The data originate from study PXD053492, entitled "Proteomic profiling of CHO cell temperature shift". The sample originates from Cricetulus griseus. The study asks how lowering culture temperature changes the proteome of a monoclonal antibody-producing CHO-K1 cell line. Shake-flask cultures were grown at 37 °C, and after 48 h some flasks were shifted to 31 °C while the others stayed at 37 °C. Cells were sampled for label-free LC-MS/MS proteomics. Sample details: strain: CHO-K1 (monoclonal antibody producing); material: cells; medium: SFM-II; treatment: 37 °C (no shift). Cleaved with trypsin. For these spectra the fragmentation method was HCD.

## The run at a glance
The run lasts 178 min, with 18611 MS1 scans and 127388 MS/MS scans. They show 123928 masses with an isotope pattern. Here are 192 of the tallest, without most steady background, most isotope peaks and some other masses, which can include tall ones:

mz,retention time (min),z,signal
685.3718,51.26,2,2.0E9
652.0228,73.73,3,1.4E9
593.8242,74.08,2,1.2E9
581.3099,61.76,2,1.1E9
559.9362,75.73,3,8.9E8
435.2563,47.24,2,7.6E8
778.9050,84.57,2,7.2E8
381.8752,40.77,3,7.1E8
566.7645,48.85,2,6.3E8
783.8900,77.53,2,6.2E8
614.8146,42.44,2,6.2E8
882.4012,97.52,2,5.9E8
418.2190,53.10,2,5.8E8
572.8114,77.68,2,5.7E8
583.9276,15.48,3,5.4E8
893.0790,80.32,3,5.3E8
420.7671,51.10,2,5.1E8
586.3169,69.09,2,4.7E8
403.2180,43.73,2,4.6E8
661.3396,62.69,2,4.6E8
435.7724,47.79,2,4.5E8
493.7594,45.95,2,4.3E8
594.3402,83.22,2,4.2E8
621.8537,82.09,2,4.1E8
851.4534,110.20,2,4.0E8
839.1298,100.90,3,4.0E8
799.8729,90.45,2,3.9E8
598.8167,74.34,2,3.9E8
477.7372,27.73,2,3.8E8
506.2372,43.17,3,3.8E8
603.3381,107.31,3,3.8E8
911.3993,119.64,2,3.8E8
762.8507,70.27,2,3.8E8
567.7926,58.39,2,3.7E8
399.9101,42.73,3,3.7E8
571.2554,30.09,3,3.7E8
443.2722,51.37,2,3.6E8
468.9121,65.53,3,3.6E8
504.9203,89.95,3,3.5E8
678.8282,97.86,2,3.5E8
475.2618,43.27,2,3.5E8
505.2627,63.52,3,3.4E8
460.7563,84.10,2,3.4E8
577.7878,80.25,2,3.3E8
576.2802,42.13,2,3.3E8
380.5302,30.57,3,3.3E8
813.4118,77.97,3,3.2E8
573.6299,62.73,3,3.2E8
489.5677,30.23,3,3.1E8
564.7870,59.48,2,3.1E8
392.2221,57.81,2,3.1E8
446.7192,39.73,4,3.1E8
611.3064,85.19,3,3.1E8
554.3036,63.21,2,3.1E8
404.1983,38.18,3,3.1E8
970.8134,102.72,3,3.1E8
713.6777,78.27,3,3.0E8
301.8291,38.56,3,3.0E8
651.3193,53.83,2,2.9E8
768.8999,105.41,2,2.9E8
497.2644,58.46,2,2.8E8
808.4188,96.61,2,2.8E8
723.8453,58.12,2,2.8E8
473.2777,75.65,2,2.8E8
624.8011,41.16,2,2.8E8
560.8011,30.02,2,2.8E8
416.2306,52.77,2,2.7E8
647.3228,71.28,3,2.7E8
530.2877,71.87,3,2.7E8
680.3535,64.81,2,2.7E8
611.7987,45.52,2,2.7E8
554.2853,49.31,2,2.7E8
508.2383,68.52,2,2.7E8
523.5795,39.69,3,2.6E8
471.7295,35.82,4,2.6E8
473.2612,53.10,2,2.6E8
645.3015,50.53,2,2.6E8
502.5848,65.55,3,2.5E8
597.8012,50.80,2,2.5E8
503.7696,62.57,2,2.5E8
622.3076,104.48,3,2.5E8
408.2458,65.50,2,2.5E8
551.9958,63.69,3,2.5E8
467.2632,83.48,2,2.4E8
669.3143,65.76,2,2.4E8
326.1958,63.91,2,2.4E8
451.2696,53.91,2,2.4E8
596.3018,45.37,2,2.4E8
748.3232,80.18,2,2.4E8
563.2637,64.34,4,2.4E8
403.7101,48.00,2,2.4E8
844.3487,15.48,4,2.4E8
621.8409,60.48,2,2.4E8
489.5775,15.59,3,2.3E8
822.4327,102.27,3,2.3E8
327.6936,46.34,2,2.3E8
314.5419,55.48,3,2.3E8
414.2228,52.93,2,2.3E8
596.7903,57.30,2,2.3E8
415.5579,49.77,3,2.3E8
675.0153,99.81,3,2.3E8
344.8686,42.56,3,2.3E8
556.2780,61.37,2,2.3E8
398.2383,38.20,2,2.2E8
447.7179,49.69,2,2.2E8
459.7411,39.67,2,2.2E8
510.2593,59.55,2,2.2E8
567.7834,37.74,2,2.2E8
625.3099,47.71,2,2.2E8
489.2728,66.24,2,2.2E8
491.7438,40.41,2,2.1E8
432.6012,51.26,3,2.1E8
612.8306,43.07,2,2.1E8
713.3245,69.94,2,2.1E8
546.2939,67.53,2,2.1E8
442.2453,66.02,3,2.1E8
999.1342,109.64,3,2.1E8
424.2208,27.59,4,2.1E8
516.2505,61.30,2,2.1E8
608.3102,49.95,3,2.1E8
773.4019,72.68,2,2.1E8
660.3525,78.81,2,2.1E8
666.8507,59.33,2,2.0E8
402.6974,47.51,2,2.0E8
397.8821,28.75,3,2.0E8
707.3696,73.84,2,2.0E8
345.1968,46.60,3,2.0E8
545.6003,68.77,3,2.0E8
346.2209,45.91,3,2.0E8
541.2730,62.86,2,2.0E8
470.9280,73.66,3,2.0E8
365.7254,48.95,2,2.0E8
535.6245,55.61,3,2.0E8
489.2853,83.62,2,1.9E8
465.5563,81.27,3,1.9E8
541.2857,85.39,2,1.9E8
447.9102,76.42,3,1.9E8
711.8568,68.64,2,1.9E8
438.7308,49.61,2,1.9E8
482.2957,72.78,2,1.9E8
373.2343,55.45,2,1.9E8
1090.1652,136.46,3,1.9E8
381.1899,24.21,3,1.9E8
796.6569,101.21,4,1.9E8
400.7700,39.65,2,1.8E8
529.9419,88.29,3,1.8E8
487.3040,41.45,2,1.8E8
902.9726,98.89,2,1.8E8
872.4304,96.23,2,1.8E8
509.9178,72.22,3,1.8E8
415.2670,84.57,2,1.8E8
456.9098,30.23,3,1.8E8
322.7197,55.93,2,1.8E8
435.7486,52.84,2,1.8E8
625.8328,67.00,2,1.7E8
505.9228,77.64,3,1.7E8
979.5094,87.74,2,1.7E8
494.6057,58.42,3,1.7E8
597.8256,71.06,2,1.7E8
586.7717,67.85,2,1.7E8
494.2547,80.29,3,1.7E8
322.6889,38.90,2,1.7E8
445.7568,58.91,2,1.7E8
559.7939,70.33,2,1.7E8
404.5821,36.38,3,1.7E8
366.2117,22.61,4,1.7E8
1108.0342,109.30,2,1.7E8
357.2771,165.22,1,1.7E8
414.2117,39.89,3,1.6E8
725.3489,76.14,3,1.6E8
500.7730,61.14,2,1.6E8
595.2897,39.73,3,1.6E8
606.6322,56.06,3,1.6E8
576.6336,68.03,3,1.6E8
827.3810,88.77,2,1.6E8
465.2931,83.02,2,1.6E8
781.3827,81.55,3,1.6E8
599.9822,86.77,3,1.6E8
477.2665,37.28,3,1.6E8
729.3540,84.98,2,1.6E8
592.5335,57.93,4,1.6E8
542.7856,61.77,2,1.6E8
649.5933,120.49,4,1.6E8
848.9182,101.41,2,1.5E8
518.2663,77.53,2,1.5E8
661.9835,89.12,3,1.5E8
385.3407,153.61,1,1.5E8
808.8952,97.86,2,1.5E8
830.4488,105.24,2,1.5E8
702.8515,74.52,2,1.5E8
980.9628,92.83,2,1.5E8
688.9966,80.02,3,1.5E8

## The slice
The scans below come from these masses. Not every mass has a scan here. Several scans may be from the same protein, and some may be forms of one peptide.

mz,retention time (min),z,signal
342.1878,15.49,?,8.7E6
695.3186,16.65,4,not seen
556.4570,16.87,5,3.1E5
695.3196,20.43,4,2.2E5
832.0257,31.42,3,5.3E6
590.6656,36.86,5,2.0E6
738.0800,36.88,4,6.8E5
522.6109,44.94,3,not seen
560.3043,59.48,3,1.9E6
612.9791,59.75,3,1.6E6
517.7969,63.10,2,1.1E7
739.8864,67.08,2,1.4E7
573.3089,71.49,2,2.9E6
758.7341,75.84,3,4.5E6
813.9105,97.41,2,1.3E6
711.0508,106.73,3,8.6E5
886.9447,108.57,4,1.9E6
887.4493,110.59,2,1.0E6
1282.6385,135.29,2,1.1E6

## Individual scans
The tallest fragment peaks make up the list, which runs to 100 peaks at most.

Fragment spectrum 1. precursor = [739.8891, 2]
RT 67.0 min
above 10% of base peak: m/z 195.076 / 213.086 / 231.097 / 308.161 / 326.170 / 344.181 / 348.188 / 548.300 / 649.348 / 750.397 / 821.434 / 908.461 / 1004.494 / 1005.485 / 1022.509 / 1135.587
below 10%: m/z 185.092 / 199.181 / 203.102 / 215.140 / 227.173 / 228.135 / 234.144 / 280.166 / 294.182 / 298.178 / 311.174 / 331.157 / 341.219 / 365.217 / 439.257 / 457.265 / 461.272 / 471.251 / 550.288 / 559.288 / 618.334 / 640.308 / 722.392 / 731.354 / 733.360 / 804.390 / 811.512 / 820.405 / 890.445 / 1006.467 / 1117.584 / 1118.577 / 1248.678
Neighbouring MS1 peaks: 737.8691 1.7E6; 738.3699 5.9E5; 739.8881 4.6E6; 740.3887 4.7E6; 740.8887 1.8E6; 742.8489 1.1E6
Marked peaks: 199.181 (internal LL-CO), 203.102 (a2), 213.086 (b2-H2O), 215.140 (internal TL), 227.173 (internal LL), 228.135 (internal LN), 231.097 (b2), 234.144 (y2), 326.170 (b3-H2O), 331.157 (y3-NH3), 341.219 (internal LLN), 344.181 (b3), 348.188 (y3), 439.257 (b4-H2O), 457.265 (b4), 461.272 (y4), 548.300 (y5), 649.348 (y6), 750.397 (y7), 821.434 (y8), 908.461 (y9), 1004.494 (y10-H2O), 1005.485 (y10-NH3), 1022.509 (y10), 1117.584 (y11-H2O), 1135.587 (y11), 1248.678 (y12)
Putative IDs:
  ETLLNSATTSLNSK (very high, 99%)
Source protein: T-complex protein 1 subunit delta (Cct4, A0A8C2MDL6)

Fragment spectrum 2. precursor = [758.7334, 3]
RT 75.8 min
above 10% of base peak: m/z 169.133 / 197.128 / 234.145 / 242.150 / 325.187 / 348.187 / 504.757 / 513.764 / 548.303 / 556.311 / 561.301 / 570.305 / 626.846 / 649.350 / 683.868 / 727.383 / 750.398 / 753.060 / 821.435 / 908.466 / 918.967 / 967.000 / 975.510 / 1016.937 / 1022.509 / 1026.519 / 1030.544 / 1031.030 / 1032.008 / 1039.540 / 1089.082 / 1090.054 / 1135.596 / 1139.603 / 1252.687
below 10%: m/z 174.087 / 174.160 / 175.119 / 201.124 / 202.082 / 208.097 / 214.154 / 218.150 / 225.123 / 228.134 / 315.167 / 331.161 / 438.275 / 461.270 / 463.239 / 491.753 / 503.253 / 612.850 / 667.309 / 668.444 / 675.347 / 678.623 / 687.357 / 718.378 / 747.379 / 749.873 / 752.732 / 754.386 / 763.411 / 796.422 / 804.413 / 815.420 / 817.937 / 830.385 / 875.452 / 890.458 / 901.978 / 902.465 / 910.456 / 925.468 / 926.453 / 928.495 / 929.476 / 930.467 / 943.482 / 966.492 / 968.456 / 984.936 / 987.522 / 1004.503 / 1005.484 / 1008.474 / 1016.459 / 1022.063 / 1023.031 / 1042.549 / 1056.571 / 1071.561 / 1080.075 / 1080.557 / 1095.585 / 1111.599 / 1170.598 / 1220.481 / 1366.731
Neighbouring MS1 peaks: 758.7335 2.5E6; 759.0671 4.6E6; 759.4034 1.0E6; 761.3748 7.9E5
Compared with scan 1, the neutral mass is about 795.41 Da heavier. Shared peaks include that scan's y4, y5, y6, y7, y8, y9, y10 and y11. Shifted by that mass: scan 1's b2 to 1026.519 (b9 here), b3 to 1139.603 (b10 here), b4 to 1252.687 (b11 here).
Marked peaks: 169.133 (a2), 174.087 (internal NS-CO), 197.128 (b2), 201.124 (internal LS), 202.082 (internal NS), 214.154 (internal QL-CO), 228.134 (internal VQ), 234.145 (y2), 242.150 (internal QL), 315.167 (internal LNS), 325.187 (b3), 331.161 (y3-NH3), 348.187 (y3), 438.275 (b4), 461.270 (y4), 463.239 (b8^2+), 504.757 (b9-H2O^2+), 513.764 (b9^2+), 548.303 (y5), 561.301 (b10-H2O^2+), 570.305 (b10^2+), 626.846 (b11^2+), 649.350 (y6), 683.868 (b12^2+), 718.378 (b13-H2O^2+), 727.383 (b13^2+), 750.398 (y7), 752.732 (precursor-H2O^3+), 753.060 (precursor-NH3^3+), 754.386 (b14-NH3^2+), 796.422 (b7), 804.413 (y8-NH3), 817.937 (y15^2+), 821.435 (y8), 875.452 (y16^2+), 890.458 (y9-H2O), 908.466 (y9), 910.456 (y17-NH3^2+), 918.967 (y17^2+), 925.468 (b8), 967.000 (y18-NH3^2+), 975.510 (y18^2+), 1004.503 (y10-H2O), 1005.484 (y10-NH3), 1022.509 (y10), 1026.519 (b9), 1031.030 (y19-NH3^2+), 1039.540 (y19^2+), 1080.075 (y20-H2O^2+), 1080.557 (y20-NH3^2+), 1089.082 (y20^2+), 1135.596 (y11), 1139.603 (b10), 1252.687 (b11), 1366.731 (b12)
Putative IDs:
  PVQLSDRETLLNSATTSLNSK (very high, 99%)
Source protein: T-complex protein 1 subunit delta (Cct4, A0A8C2MDL6)

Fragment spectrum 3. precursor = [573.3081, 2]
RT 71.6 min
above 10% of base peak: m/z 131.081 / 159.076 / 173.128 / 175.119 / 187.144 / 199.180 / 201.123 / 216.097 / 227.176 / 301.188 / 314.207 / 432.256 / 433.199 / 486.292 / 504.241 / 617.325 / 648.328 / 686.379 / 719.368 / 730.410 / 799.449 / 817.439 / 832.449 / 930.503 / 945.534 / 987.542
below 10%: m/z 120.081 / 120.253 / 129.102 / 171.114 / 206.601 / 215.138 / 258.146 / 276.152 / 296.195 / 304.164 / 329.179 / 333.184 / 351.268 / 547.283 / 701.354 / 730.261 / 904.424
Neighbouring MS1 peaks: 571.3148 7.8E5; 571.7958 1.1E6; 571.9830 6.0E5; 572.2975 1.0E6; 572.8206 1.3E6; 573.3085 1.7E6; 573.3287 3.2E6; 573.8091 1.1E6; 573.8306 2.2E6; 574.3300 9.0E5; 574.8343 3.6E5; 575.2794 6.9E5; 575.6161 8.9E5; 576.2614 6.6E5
Marked peaks: 131.081 (a2), 159.076 (b2), 175.119 (y1), 216.097 (b3), 258.146 (internal GLS), 301.188 (a4), 304.164 (y2), 329.179 (b4), 433.199 (y3), 504.241 (y4), 617.325 (y5), 730.410 (y6), 817.439 (y7), 987.542 (y9)
Putative IDs:
  SAGLSLLAEER (very high, 99%)
Source protein: N-terminal Xaa-Pro-Lys N-methyltransferase 1 (Ntmt1, A0A9J7GBX8)
Apparently also in the isolation window: SILLATDVASR, 2+, precursor 573.33. Ions: 201.123 (b2), 314.207 (b3), 432.256 (y4), 547.283 (y5), 648.328 (y6), 719.368 (y7), 832.449 (y8), 945.534 (y9)

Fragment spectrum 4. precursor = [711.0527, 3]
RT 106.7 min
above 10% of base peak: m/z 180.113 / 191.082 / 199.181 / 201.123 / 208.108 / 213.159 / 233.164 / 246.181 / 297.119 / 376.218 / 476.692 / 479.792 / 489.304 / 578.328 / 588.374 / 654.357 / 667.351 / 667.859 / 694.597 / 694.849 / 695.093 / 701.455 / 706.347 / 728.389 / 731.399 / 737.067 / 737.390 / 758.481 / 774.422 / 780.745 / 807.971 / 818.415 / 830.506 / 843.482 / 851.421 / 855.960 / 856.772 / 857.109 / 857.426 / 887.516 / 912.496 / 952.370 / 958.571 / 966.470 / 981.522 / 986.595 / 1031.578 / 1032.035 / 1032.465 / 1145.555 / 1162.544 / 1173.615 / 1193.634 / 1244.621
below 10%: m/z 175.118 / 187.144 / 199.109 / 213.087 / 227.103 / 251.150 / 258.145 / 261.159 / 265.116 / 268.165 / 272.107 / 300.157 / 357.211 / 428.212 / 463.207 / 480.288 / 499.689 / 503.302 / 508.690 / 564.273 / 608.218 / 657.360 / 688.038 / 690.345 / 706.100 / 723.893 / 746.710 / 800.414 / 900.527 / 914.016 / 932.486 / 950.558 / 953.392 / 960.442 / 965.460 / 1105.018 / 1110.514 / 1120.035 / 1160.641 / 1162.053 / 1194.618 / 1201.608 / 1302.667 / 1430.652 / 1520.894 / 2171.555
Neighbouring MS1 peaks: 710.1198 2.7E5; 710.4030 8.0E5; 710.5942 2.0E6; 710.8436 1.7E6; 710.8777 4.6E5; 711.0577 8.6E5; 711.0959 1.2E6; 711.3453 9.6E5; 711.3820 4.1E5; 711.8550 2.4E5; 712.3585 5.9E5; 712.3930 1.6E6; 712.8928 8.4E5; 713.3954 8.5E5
Marked peaks: 258.145 (y2-NH3), 376.218 (y3), 489.304 (y4), 564.273 (b11-H2O^2+), 588.374 (y5), 657.360 (y12-H2O^2+), 701.455 (y6), 723.893 (y13^2+), 758.481 (y7), 800.414 (b8), 887.516 (y8), 986.595 (y9), 1032.465 (b10), 1145.555 (b11), 1244.621 (b12)
Putative IDs:
  KLGGTIDDCELVEGLVLTQK (high, 90%)
Source protein: T-complex protein 1 subunit delta (Cct4, A0A8C2MDL6)

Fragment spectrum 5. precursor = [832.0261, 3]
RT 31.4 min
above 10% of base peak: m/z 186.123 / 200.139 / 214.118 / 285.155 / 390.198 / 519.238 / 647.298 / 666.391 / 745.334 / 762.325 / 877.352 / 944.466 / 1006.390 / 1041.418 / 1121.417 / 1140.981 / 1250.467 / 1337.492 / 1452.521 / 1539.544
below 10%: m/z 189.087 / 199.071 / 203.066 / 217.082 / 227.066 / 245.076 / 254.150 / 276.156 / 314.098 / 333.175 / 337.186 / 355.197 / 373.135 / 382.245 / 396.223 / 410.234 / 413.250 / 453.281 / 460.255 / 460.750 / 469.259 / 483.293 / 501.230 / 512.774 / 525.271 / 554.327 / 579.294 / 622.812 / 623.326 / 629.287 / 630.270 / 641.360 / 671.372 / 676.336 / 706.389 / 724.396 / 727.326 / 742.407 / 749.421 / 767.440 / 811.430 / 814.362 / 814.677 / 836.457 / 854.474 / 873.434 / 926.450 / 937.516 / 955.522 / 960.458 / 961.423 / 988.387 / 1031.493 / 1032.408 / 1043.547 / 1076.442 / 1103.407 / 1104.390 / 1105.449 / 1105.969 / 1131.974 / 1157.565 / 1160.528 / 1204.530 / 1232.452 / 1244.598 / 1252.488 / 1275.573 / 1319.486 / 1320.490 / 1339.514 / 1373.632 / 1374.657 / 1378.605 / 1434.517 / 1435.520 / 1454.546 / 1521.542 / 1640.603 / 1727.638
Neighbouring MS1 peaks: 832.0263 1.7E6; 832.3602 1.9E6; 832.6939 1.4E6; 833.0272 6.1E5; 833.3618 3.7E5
Marked peaks: 186.123 (a2), 189.087 (internal TS), 199.071 (internal SE-H2O), 200.139 (internal AK), 203.066 (internal SD), 214.118 (b2), 217.082 (internal SE), 227.066 (internal ED-H2O), 245.076 (internal ED), 254.150 (internal PGV), 276.156 (y2), 285.155 (b3), 333.175 (y3), 355.197 (internal PGVT), 373.135 (internal DQE), 382.245 (internal KPGV), 390.198 (y4), 396.223 (b4-NH3), 413.250 (b4), 469.259 (b10-H2O^2+), 501.230 (y5-H2O), 512.774 (b11-H2O^2+), 519.238 (y5), 579.294 (b12^2+), 622.812 (b13^2+), 629.287 (y6-H2O), 630.270 (y6-NH3), 647.298 (y6), 666.391 (b7), 749.421 (b8-H2O), 762.325 (y7), 767.440 (b8), 836.457 (b9-H2O), 854.474 (b9), 877.352 (y8), 937.516 (b10-H2O), 955.522 (b10), 988.387 (y9-H2O), 1006.390 (y9), 1032.408 (y20-H2O^2+), 1041.418 (y20^2+), 1103.407 (y10-H2O), 1104.390 (y10-NH3), 1105.449 (y21^2+), 1121.417 (y10), 1131.974 (y22-H2O^2+), 1140.981 (y22^2+), 1157.565 (b12), 1232.452 (y11-H2O), 1244.598 (b13), 1250.467 (y11), 1319.486 (y12-H2O), 1320.490 (y12-NH3), 1337.492 (y12), 1373.632 (b14), 1434.517 (y13-H2O), 1435.520 (y13-NH3), 1452.521 (y13), 1521.542 (y14-H2O), 1539.544 (y14), 1640.603 (y15), 1727.638 (y16)
Putative IDs:
  NVAKPGVTSTSDSEDEDDQEGGEK (very high, 99%)
Source protein: PC4 and SFRS1-interacting protein (Psip1, A0A061IJB5)

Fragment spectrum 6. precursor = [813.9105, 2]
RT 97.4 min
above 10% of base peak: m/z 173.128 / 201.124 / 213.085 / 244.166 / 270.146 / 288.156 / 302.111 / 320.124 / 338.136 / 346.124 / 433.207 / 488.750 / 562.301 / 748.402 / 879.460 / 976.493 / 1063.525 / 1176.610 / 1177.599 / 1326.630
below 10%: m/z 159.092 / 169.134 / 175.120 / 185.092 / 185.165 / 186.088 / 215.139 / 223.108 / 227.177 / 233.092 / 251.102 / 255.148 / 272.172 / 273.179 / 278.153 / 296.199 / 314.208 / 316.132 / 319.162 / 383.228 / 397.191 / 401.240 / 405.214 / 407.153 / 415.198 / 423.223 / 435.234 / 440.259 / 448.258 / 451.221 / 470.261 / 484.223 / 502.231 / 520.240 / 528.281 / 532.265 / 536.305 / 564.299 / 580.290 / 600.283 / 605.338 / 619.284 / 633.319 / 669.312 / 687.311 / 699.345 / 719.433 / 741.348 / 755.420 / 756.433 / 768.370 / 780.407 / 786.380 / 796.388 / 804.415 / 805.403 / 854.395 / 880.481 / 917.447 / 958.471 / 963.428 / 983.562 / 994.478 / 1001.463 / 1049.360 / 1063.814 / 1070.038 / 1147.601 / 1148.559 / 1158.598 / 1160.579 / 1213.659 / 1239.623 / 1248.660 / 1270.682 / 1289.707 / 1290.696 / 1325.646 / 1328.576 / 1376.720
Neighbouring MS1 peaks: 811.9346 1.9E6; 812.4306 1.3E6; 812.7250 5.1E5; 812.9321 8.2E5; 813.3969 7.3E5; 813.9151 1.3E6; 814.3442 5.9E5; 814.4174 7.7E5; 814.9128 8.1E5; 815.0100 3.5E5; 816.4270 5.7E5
Marked peaks: 173.128 (internal SL-CO), 185.092 (internal SP), 186.088 (internal NA), 201.124 (internal SL), 223.108 (a2), 227.177 (internal LL), 233.092 (b2-H2O), 251.102 (b2), 270.146 (internal SSL-H2O), 278.153 (y2), 288.156 (internal SSL), 296.199 (internal SLL-H2O), 314.208 (internal SLL), 316.132 (internal SPM), 320.124 (b3-H2O), 338.136 (b3), 401.240 (internal SSLL), 415.198 (internal PMSV), 423.223 (a4), 433.207 (b4-H2O), 448.258 (y4), 451.221 (b4), 488.750 (y9^2+), 532.265 (y10^2+), 536.305 (a5), 562.301 (y5), 564.299 (b5), 580.290 (y11-NH3^2+), 600.283 (internal PMSVNA), 633.319 (b6-H2O), 805.403 (precursor-NH3^2+), 976.493 (y9), 1063.525 (y10), 1158.598 (y11-H2O), 1176.610 (y11), 1289.707 (y12), 1376.720 (y13)
Putative IDs:
  YSSLLSPMSVNAVMK (very high, 99%)
Source protein: T-complex protein 1 subunit delta (Cct4, A0A8C2MDL6)

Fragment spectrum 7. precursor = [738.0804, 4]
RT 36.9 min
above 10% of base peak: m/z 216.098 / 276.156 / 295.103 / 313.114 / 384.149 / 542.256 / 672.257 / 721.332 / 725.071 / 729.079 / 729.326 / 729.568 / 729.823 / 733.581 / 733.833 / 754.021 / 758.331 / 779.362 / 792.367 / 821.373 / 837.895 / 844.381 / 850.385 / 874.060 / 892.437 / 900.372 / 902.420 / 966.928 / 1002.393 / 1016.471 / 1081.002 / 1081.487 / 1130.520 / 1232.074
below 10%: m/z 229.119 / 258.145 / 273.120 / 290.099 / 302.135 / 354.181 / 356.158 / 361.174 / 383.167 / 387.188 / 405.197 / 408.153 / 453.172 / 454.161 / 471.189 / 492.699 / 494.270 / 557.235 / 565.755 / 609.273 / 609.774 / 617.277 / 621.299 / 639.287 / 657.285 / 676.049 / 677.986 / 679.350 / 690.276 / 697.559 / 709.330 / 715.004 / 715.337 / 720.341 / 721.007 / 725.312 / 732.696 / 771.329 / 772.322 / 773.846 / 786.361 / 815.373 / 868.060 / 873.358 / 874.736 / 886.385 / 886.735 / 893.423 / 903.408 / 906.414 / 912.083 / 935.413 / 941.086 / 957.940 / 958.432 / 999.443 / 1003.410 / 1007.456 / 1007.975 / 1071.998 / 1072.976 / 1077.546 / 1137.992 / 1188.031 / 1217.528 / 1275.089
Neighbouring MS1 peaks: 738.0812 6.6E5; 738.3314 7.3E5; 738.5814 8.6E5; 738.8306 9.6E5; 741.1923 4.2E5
Marked peaks: 216.098 (b2), 229.119 (internal VE), 258.145 (y2-H2O), 273.120 (internal SNA), 276.156 (y2), 290.099 (internal SSD), 302.135 (internal SDV), 313.114 (b3-NH3), 383.167 (b4-H2O), 384.149 (b4-NH3), 387.188 (y3-H2O), 405.197 (y3), 471.189 (b5-NH3), 492.699 (y8-H2O^2+), 542.256 (y4), 557.235 (b6-H2O), 565.755 (y9^2+), 609.273 (y10^2+), 609.774 (y10^2+ 13C), 657.285 (y5), 672.257 (b7-H2O), 677.986 (y17^3+), 690.276 (b7), 709.330 (y12^2+), 721.007 (y18^3+), 733.581 (precursor-H2O^4+), 733.833 (precursor-NH3^4+), 754.021 (y19^3+), 758.331 (y6), 771.329 (b8-H2O), 772.322 (b8-NH3), 773.846 (y13^2+), 792.367 (y20^3+), 821.373 (y21^3+), 837.895 (y14^2+), 850.385 (y22^3+), 873.358 (y7), 874.060 (y23^3+), 893.423 (y15-H2O^2+), 900.372 (b9-H2O), 902.420 (y15^2+), 912.083 (y24^3+), 941.086 (y25^3+), 957.940 (y16-H2O^2+), 958.432 (y16-NH3^2+), 966.928 (y16^2+), 999.443 (b10-H2O), 1002.393 (y8), 1007.456 (y17-H2O^2+), 1007.975 (y17-NH3^2+), 1016.471 (y17^2+), 1071.998 (y18-H2O^2+), 1081.002 (y18^2+), 1130.520 (y19^2+), 1137.992 (b21-H2O^2+), 1188.031 (y20^2+), 1217.528 (y10), 1275.089 (y22^2+)
Putative IDs:
  QSNASSDVEVEEKETVSKEDTDHEEK (very high, 99%)
Source protein: PC4 and SFRS1-interacting protein (Psip1, A0A061IJB5)

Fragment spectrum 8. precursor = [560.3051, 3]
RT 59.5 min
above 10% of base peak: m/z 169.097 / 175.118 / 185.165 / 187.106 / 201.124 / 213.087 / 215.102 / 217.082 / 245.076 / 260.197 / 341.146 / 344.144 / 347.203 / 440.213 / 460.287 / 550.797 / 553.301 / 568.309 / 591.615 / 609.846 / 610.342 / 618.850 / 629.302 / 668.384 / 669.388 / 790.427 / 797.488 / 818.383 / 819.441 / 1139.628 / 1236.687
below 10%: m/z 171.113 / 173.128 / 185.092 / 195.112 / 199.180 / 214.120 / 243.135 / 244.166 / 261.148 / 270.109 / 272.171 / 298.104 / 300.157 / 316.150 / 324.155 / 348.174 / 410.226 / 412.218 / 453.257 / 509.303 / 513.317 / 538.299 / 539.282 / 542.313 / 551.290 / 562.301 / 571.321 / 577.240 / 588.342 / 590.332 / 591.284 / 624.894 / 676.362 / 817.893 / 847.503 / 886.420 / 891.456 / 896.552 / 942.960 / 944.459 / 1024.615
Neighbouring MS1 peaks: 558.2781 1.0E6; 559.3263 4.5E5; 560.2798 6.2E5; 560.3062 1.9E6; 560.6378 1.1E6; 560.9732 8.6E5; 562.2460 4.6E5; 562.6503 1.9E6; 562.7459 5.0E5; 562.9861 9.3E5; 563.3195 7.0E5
Marked peaks: 171.113 (internal AV), 185.092 (internal PD-CO), 187.106 (a2), 195.112 (internal PP), 213.087 (internal PD), 215.102 (b2), 217.082 (internal DE-CO), 245.076 (internal DE), 260.197 (y2), 270.109 (internal PDG), 316.150 (a3), 341.146 (internal PDGA), 344.144 (b3), 440.213 (internal PDGAV), 538.299 (internal PPTNK), 568.309 (internal PDGAVK), 609.846 (y12-H2O^2+), 610.342 (y12-NH3^2+), 618.850 (y12^2+), 668.384 (y13^2+), 669.388 (y6), 790.427 (y15^2+), 797.488 (y7), 896.552 (y8), 1024.615 (y10), 1139.628 (y11), 1236.687 (y12)
Putative IDs:
  VDEVPDGAVKPPTNKL (very high, 99%)
Source protein: PC4 and SFRS1-interacting protein (Psip1, A0A061IJB5)

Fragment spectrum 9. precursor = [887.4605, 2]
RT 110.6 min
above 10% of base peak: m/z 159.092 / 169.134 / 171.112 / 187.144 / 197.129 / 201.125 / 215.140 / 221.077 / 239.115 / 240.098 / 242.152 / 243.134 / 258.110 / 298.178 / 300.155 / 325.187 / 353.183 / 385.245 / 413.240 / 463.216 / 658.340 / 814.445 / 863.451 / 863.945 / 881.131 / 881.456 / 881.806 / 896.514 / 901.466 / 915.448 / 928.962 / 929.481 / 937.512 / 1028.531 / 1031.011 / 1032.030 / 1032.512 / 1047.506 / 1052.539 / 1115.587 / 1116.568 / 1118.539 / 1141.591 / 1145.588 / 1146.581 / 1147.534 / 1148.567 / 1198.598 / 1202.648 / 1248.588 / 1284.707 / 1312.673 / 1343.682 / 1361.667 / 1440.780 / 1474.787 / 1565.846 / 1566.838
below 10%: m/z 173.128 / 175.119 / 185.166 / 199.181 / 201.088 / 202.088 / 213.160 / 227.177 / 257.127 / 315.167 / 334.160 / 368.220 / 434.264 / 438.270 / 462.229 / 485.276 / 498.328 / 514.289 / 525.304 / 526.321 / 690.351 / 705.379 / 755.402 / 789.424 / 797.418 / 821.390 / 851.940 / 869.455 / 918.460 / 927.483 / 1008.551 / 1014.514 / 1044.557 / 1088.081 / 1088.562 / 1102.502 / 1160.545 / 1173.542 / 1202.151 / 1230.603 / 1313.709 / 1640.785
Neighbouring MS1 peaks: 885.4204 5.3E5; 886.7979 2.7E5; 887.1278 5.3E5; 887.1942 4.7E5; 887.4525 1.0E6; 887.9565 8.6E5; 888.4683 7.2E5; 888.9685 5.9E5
Marked peaks: 169.134 (internal PV-CO), 171.112 (b2), 173.128 (internal LS-CO), 187.144 (internal LT-CO), 197.129 (internal PV), 199.181 (internal IL-CO), 201.125 (internal LS), 215.140 (internal LT), 221.077 (y2), 227.177 (internal IL), 242.152 (internal QL), 243.134 (internal LE), 300.155 (b3), 325.187 (internal PVQ), 334.160 (y3), 385.245 (a4), 413.240 (b4), 438.270 (internal PVQL), 498.328 (a5), 525.304 (internal PVQLS), 526.321 (b5), 658.340 (y6), 797.418 (y7-NH3), 814.445 (y7), 901.466 (y8), 1014.514 (y9-H2O), 1032.512 (y9), 1116.568 (b10), 1147.534 (y10), 1248.588 (y11), 1312.673 (b12), 1361.667 (y12)
Putative IDs:
  GLEILTDMSRPVQLSD (high, 90%)
Source protein: T-complex protein 1 subunit delta (Cct4, A0A8C2MDL6)

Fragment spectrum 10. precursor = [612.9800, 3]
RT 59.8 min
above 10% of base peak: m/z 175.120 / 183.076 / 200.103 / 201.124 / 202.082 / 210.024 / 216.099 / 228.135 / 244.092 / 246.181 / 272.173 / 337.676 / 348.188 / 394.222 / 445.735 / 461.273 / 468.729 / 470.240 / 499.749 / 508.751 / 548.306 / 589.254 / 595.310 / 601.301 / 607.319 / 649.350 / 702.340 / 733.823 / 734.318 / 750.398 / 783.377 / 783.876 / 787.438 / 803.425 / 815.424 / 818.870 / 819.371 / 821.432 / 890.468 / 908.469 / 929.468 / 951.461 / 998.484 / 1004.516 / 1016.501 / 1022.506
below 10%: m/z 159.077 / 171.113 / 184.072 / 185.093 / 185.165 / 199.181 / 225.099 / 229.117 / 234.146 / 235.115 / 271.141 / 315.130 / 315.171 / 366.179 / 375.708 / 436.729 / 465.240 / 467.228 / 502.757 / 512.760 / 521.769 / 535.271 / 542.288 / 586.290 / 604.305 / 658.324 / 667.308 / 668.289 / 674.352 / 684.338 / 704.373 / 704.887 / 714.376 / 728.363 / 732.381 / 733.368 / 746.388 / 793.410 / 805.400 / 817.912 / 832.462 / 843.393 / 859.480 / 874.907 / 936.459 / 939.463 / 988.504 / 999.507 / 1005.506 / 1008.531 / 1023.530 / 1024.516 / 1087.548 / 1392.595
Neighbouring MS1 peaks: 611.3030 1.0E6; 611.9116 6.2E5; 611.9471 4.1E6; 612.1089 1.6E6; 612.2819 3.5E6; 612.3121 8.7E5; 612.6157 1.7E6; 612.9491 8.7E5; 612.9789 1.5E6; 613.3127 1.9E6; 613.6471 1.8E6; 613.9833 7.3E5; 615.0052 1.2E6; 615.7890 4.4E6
Compared with scan 1, this peptide measures about 358.15 Da heavier. Recurring here: scan 1's y3, y4, y5, y6, y7, y8, y9 and y10. Moved by the same mass: scan 1's b2 to 589.254 (b5 here), b3 to 702.340 (b6 here), b4 to 815.424 (b7 here).
Marked peaks: 159.077 (internal SA), 184.072 (internal NS-H2O), 201.124 (internal SL), 202.082 (internal NS), 228.135 (internal LN), 234.146 (y2), 348.188 (y3), 375.708 (y7^2+), 445.735 (y9-H2O^2+), 461.273 (y4), 465.240 (b8^2+), 499.749 (b9-H2O^2+), 502.757 (y10-H2O^2+), 508.751 (b9^2+), 535.271 (b10-H2O^2+), 548.306 (y5), 586.290 (b11-NH3^2+), 589.254 (b5), 649.350 (y6), 684.338 (b6-H2O), 702.340 (b6), 732.381 (y7-H2O), 733.368 (y7-NH3), 750.398 (y7), 793.410 (b15-H2O^2+), 803.425 (y8-H2O), 815.424 (b7), 821.432 (y8), 890.468 (y9-H2O), 908.469 (y9), 929.468 (b8), 988.504 (a9), 998.484 (b9-H2O), 1004.516 (y10-H2O), 1016.501 (b9), 1022.506 (y10), 1087.548 (b10)
Putative IDs:
  SDRETLLNSATTSLNSK (very high, 99%)
Source protein: T-complex protein 1 subunit delta (Cct4, A0A8C2MDL6)

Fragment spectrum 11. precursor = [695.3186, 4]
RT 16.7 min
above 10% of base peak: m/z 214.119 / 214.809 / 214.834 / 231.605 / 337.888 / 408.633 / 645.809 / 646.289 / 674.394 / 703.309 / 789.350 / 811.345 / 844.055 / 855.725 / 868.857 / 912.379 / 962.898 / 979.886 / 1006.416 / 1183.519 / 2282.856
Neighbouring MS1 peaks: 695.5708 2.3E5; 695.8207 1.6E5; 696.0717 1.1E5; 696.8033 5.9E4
Relative to scan 5, the neutral mass is about 284.19 Da heavier. Recurring here: scan 5's b2. Shifted by that mass, divided by the ion's charge: scan 5's y4 to 674.394 (y6 here), y20^2+ to 1183.519 (y22^2+ here).
Marked peaks: 214.119 (b2), 645.809 (y11^2+), 674.394 (y6), 703.309 (y12^2+), 789.350 (y22^3+), 811.345 (y14^2+), 855.725 (y24^3+), 868.857 (y15^2+), 912.379 (y16^2+), 962.898 (y17^2+), 1006.416 (y18^2+), 1183.519 (y22^2+)
Putative IDs:
  NVAKPGVTSTSDSEDEDDQEGGEKKR (high, 90%)
Source protein: PC4 and SFRS1-interacting protein (Psip1, A0A061IJB5)

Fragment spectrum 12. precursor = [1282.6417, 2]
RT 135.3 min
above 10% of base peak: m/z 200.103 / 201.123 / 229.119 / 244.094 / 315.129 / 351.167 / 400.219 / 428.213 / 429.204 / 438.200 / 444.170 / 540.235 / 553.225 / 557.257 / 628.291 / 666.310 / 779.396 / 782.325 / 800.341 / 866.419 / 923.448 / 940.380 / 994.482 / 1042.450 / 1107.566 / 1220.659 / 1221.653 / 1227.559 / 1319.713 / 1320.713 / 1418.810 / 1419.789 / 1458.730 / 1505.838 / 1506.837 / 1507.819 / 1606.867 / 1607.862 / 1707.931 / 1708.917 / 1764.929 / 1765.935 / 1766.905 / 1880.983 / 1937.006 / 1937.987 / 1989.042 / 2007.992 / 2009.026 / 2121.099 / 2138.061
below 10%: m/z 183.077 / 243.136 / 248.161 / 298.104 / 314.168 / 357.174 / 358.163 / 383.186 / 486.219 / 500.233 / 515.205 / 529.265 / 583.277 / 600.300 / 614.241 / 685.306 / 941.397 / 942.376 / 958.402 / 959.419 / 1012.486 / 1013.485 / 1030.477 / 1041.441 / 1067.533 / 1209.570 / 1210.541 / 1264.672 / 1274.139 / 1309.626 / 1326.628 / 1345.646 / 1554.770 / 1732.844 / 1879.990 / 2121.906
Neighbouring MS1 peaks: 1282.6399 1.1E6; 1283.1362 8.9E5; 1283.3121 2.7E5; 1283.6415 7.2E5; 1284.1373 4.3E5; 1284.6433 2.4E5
Marked peaks: 183.077 (b2-NH3), 200.103 (b2), 201.123 (internal SL), 229.119 (internal DI), 244.094 (internal QD), 248.161 (y2), 298.104 (b3-NH3), 314.168 (internal IEA), 315.129 (b3), 351.167 (y3), 357.174 (internal QDI), 358.163 (internal DIE), 400.219 (a4), 428.213 (b4), 438.200 (y4), 486.219 (internal QDIE), 540.235 (b5-NH3), 553.225 (y5), 557.257 (b5), 600.300 (a6), 628.291 (b6), 666.310 (y6), 685.306 (b7), 779.396 (y7), 782.325 (b8-H2O), 800.341 (b8), 866.419 (y8), 923.448 (y9), 941.397 (b10-NH3), 958.402 (b10), 994.482 (y10), 1041.441 (b11-H2O), 1042.450 (b11-NH3), 1107.566 (y11), 1220.659 (y12), 1221.653 (y12 13C), 1227.559 (b13-H2O), 1274.139 (precursor-NH3^2+), 1319.713 (y13), 1326.628 (b14-H2O), 1418.810 (y14), 1505.838 (y15), 1506.837 (y15 13C), 1606.867 (y16), 1707.931 (y17), 1764.929 (y18), 1879.990 (y19), 1880.983 (b20-H2O), 1937.006 (y20), 2007.992 (y21)
Putative IDs:
  AQDIEAGDGTTSVVIIAGSLLDSCTK (very high, 99%)
Source protein: T-complex protein 1 subunit delta (Cct4, A0A8C2MDL6)

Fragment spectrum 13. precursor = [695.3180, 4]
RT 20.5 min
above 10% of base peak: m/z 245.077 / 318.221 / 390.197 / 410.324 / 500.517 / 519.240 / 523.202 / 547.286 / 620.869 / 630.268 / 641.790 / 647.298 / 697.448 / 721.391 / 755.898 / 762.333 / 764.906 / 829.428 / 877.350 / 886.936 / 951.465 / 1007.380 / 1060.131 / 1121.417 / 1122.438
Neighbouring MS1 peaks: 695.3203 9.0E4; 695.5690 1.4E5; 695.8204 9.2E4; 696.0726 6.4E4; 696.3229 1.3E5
Against scan 5, this peptide measures about 284.19 Da heavier. Shared peaks include that scan's y4, y5, y6, y7, y8 and y10. Moved by the same mass, divided by the ion's charge: that scan's b4 to 697.448 (b6 here), b12^2+ to 721.391 (b14^2+ here), b13^2+ to 764.906 (b15^2+ here).
Marked peaks: 245.077 (internal ED), 390.197 (y4), 519.240 (y5), 630.268 (y6-NH3), 647.298 (y6), 697.448 (b6), 721.391 (b14^2+), 755.898 (b15-H2O^2+), 762.333 (y7), 764.906 (b15^2+), 829.428 (b16^2+), 877.350 (y8), 886.936 (b17^2+), 951.465 (b18^2+), 1121.417 (y10)
Putative IDs:
  RKNVAKPGVTSTSDSEDEDDQEGGEK (high, 90%)
Source protein: PC4 and SFRS1-interacting protein (Psip1, A0A061IJB5)

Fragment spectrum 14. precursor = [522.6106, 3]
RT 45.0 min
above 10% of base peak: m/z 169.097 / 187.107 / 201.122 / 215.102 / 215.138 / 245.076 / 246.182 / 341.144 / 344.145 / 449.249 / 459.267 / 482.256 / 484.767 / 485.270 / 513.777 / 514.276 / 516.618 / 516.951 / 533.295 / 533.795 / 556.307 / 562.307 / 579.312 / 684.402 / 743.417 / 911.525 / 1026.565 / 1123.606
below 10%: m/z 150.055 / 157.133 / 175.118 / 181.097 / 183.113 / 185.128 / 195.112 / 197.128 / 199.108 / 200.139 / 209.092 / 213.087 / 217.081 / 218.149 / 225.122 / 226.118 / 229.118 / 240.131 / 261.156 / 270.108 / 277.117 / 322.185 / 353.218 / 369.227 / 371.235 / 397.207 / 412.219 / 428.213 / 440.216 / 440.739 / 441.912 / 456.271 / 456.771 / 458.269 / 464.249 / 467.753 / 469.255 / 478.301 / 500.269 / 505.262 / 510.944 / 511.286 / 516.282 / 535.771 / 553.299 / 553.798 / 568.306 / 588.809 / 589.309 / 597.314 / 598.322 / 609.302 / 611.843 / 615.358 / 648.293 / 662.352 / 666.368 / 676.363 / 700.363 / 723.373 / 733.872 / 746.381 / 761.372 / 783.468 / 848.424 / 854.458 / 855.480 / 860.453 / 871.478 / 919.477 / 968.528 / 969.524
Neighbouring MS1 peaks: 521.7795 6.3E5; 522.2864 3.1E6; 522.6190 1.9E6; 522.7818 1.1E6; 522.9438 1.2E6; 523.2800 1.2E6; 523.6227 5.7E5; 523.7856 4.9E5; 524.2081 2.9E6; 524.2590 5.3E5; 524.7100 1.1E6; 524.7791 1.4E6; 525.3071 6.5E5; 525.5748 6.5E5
Against scan 8, the neutral mass is about 113.08 Da lighter. Shared peaks include that scan's b2 and b3. Shifted by that mass: scan 8's y6 to 556.307 (y5 here), y7 to 684.402 (y6 here), y8 to 783.468 (y7 here), y10 to 911.525 (y9 here), y11 to 1026.565 (y10 here).
Marked peaks: 187.107 (a2), 215.102 (b2), 261.156 (y2), 270.108 (internal PDG), 341.144 (internal PDGA), 344.145 (b3), 440.216 (internal PDGAV), 456.271 (y9^2+), 505.262 (y10-NH3^2+), 513.777 (y10^2+), 514.276 (y10^2+ 13C), 553.299 (y11-H2O^2+), 553.798 (y11-NH3^2+), 556.307 (y5), 562.307 (y11^2+), 568.306 (internal PDGAVK), 611.843 (y12^2+), 676.363 (y13^2+), 684.402 (y6), 733.872 (y14^2+), 783.468 (y7), 911.525 (y9), 1026.565 (y10), 1123.606 (y11)
Putative IDs:
  VDEVPDGAVKPPTNK (very high, 99%)
Source protein: PC4 and SFRS1-interacting protein (Psip1, A0A061IJB5)
Apparently also in the isolation window: ELKEPPQGAHFLAK, 3+, precursor 522.29. Ions: 218.149 (y2), 478.301 (y4), 500.269 (b4), 615.358 (y5), 743.417 (y7), 871.478 (y8), 968.528 (y9)

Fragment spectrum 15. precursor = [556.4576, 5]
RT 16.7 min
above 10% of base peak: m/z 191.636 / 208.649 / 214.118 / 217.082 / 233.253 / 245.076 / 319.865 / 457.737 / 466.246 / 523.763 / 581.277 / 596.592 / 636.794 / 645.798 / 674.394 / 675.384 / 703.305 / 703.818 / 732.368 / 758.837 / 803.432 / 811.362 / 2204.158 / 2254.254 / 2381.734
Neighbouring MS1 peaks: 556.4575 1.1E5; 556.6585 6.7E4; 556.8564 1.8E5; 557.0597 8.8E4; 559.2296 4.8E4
The same neutral mass as scan 11, at another charge and at about the same time. Shared peaks include scan 11's b2, y6, y11^2+ and y12^2+.
Marked peaks: 214.118 (b2), 217.082 (internal SE), 245.076 (internal ED), 457.737 (y8-NH3^2+), 466.246 (y8^2+), 523.763 (y9^2+), 581.277 (y10^2+), 636.794 (y11-H2O^2+), 645.798 (y11^2+), 674.394 (y6), 703.305 (y12^2+), 758.837 (y13-H2O^2+), 803.432 (y7)
Putative IDs:
  NVAKPGVTSTSDSEDEDDQEGGEKKR (high, 90%)
Source protein: PC4 and SFRS1-interacting protein (Psip1, A0A061IJB5)

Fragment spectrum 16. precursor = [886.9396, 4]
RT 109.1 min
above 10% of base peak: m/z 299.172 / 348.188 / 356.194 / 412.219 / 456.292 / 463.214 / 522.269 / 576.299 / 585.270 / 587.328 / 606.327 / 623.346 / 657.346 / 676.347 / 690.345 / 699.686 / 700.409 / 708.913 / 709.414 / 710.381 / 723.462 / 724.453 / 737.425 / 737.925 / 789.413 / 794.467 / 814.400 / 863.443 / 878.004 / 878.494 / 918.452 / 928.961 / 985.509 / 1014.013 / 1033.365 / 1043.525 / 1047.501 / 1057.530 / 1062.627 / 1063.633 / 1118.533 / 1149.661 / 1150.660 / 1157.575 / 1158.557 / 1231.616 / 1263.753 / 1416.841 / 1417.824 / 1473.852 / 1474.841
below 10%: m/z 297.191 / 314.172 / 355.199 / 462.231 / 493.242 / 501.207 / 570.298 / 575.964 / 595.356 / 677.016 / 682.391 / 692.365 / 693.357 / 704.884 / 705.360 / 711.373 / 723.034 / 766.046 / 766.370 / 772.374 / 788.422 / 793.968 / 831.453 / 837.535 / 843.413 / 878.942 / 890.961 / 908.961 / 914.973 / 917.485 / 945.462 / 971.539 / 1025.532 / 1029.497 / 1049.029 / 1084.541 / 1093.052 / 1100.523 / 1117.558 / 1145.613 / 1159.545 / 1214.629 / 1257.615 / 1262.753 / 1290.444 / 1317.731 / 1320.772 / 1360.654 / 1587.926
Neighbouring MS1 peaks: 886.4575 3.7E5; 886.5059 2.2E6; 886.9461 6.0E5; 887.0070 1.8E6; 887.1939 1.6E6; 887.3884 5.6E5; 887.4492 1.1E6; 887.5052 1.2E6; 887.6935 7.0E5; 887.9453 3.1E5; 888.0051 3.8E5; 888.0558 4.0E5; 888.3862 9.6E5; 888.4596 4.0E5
Marked peaks: 314.172 (internal AEL), 348.188 (y4), 355.199 (b4-H2O), 463.214 (y5), 575.964 (b16^3+), 576.299 (y6), 657.346 (b18^3+), 676.347 (b19^3+), 690.345 (y7), 704.884 (b13^2+), 705.360 (b20^3+), 772.374 (y8-NH3), 789.413 (y8), 863.443 (b16^2+), 918.452 (y9), 928.961 (b17^2+), 985.509 (b18^2+), 1014.013 (b19^2+), 1029.497 (y10-H2O), 1047.501 (y10), 1049.029 (b20-NH3^2+), 1057.530 (b20^2+), 1084.541 (b21-NH3^2+), 1093.052 (b21^2+), 1100.523 (y11-H2O), 1118.533 (y11), 1157.575 (b22^2+), 1231.616 (y12), 1360.654 (y13)
Putative IDs:
  TIGTKPVAHIDQFTTDMLGSAELAEEVNLN(deam)GSGK (high, 90%)
Source protein: T-complex protein 1 subunit delta (Cct4, A0A8C2MDL6)

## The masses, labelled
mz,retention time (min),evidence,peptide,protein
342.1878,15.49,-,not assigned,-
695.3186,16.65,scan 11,NVAKPGVTSTSDSEDEDDQEGGEKKR,Psip1
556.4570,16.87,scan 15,NVAKPGVTSTSDSEDEDDQEGGEKKR,Psip1
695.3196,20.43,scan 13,RKNVAKPGVTSTSDSEDEDDQEGGEK,Psip1
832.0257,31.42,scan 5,NVAKPGVTSTSDSEDEDDQEGGEK,Psip1
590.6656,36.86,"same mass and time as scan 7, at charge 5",QSNASSDVEVEEKETVSKEDTDHEEK,Psip1
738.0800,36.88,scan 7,QSNASSDVEVEEKETVSKEDTDHEEK,Psip1
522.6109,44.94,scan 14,VDEVPDGAVKPPTNK,Psip1
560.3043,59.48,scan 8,VDEVPDGAVKPPTNKL,Psip1
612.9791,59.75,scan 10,SDRETLLNSATTSLNSK,Cct4
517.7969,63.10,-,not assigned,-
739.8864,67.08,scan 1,ETLLNSATTSLNSK,Cct4
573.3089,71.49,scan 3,SAGLSLLAEER,Ntmt1
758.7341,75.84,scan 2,PVQLSDRETLLNSATTSLNSK,Cct4
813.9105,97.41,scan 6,YSSLLSPMSVNAVMK,Cct4
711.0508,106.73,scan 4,KLGGTIDDCELVEGLVLTQK,Cct4
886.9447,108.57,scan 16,TIGTKPVAHIDQFTTDMLGSAELAEEVNLN(deam)GSGK,Cct4
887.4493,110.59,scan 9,GLEILTDMSRPVQLSD,Cct4
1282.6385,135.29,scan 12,AQDIEAGDGTTSVVIIAGSLLDSCTK,Cct4

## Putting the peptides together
- Scans 1, 2, 4, 6, 9, 10, 12 and 16: 8 peptides of T-complex protein 1 subunit delta (Cct4, A0A8C2MDL6). These scans cover residues 97-122, 144-174, 179-193, 213-232 and 339-372 of its 539 residues.
- Scans 5, 7, 8, 11, 13, 14 and 15: 6 peptides of PC4 and SFRS1-interacting protein (Psip1, A0A061IJB5). These scans cover residues 25-40, 101-126 and 260-287 of its 529 residues.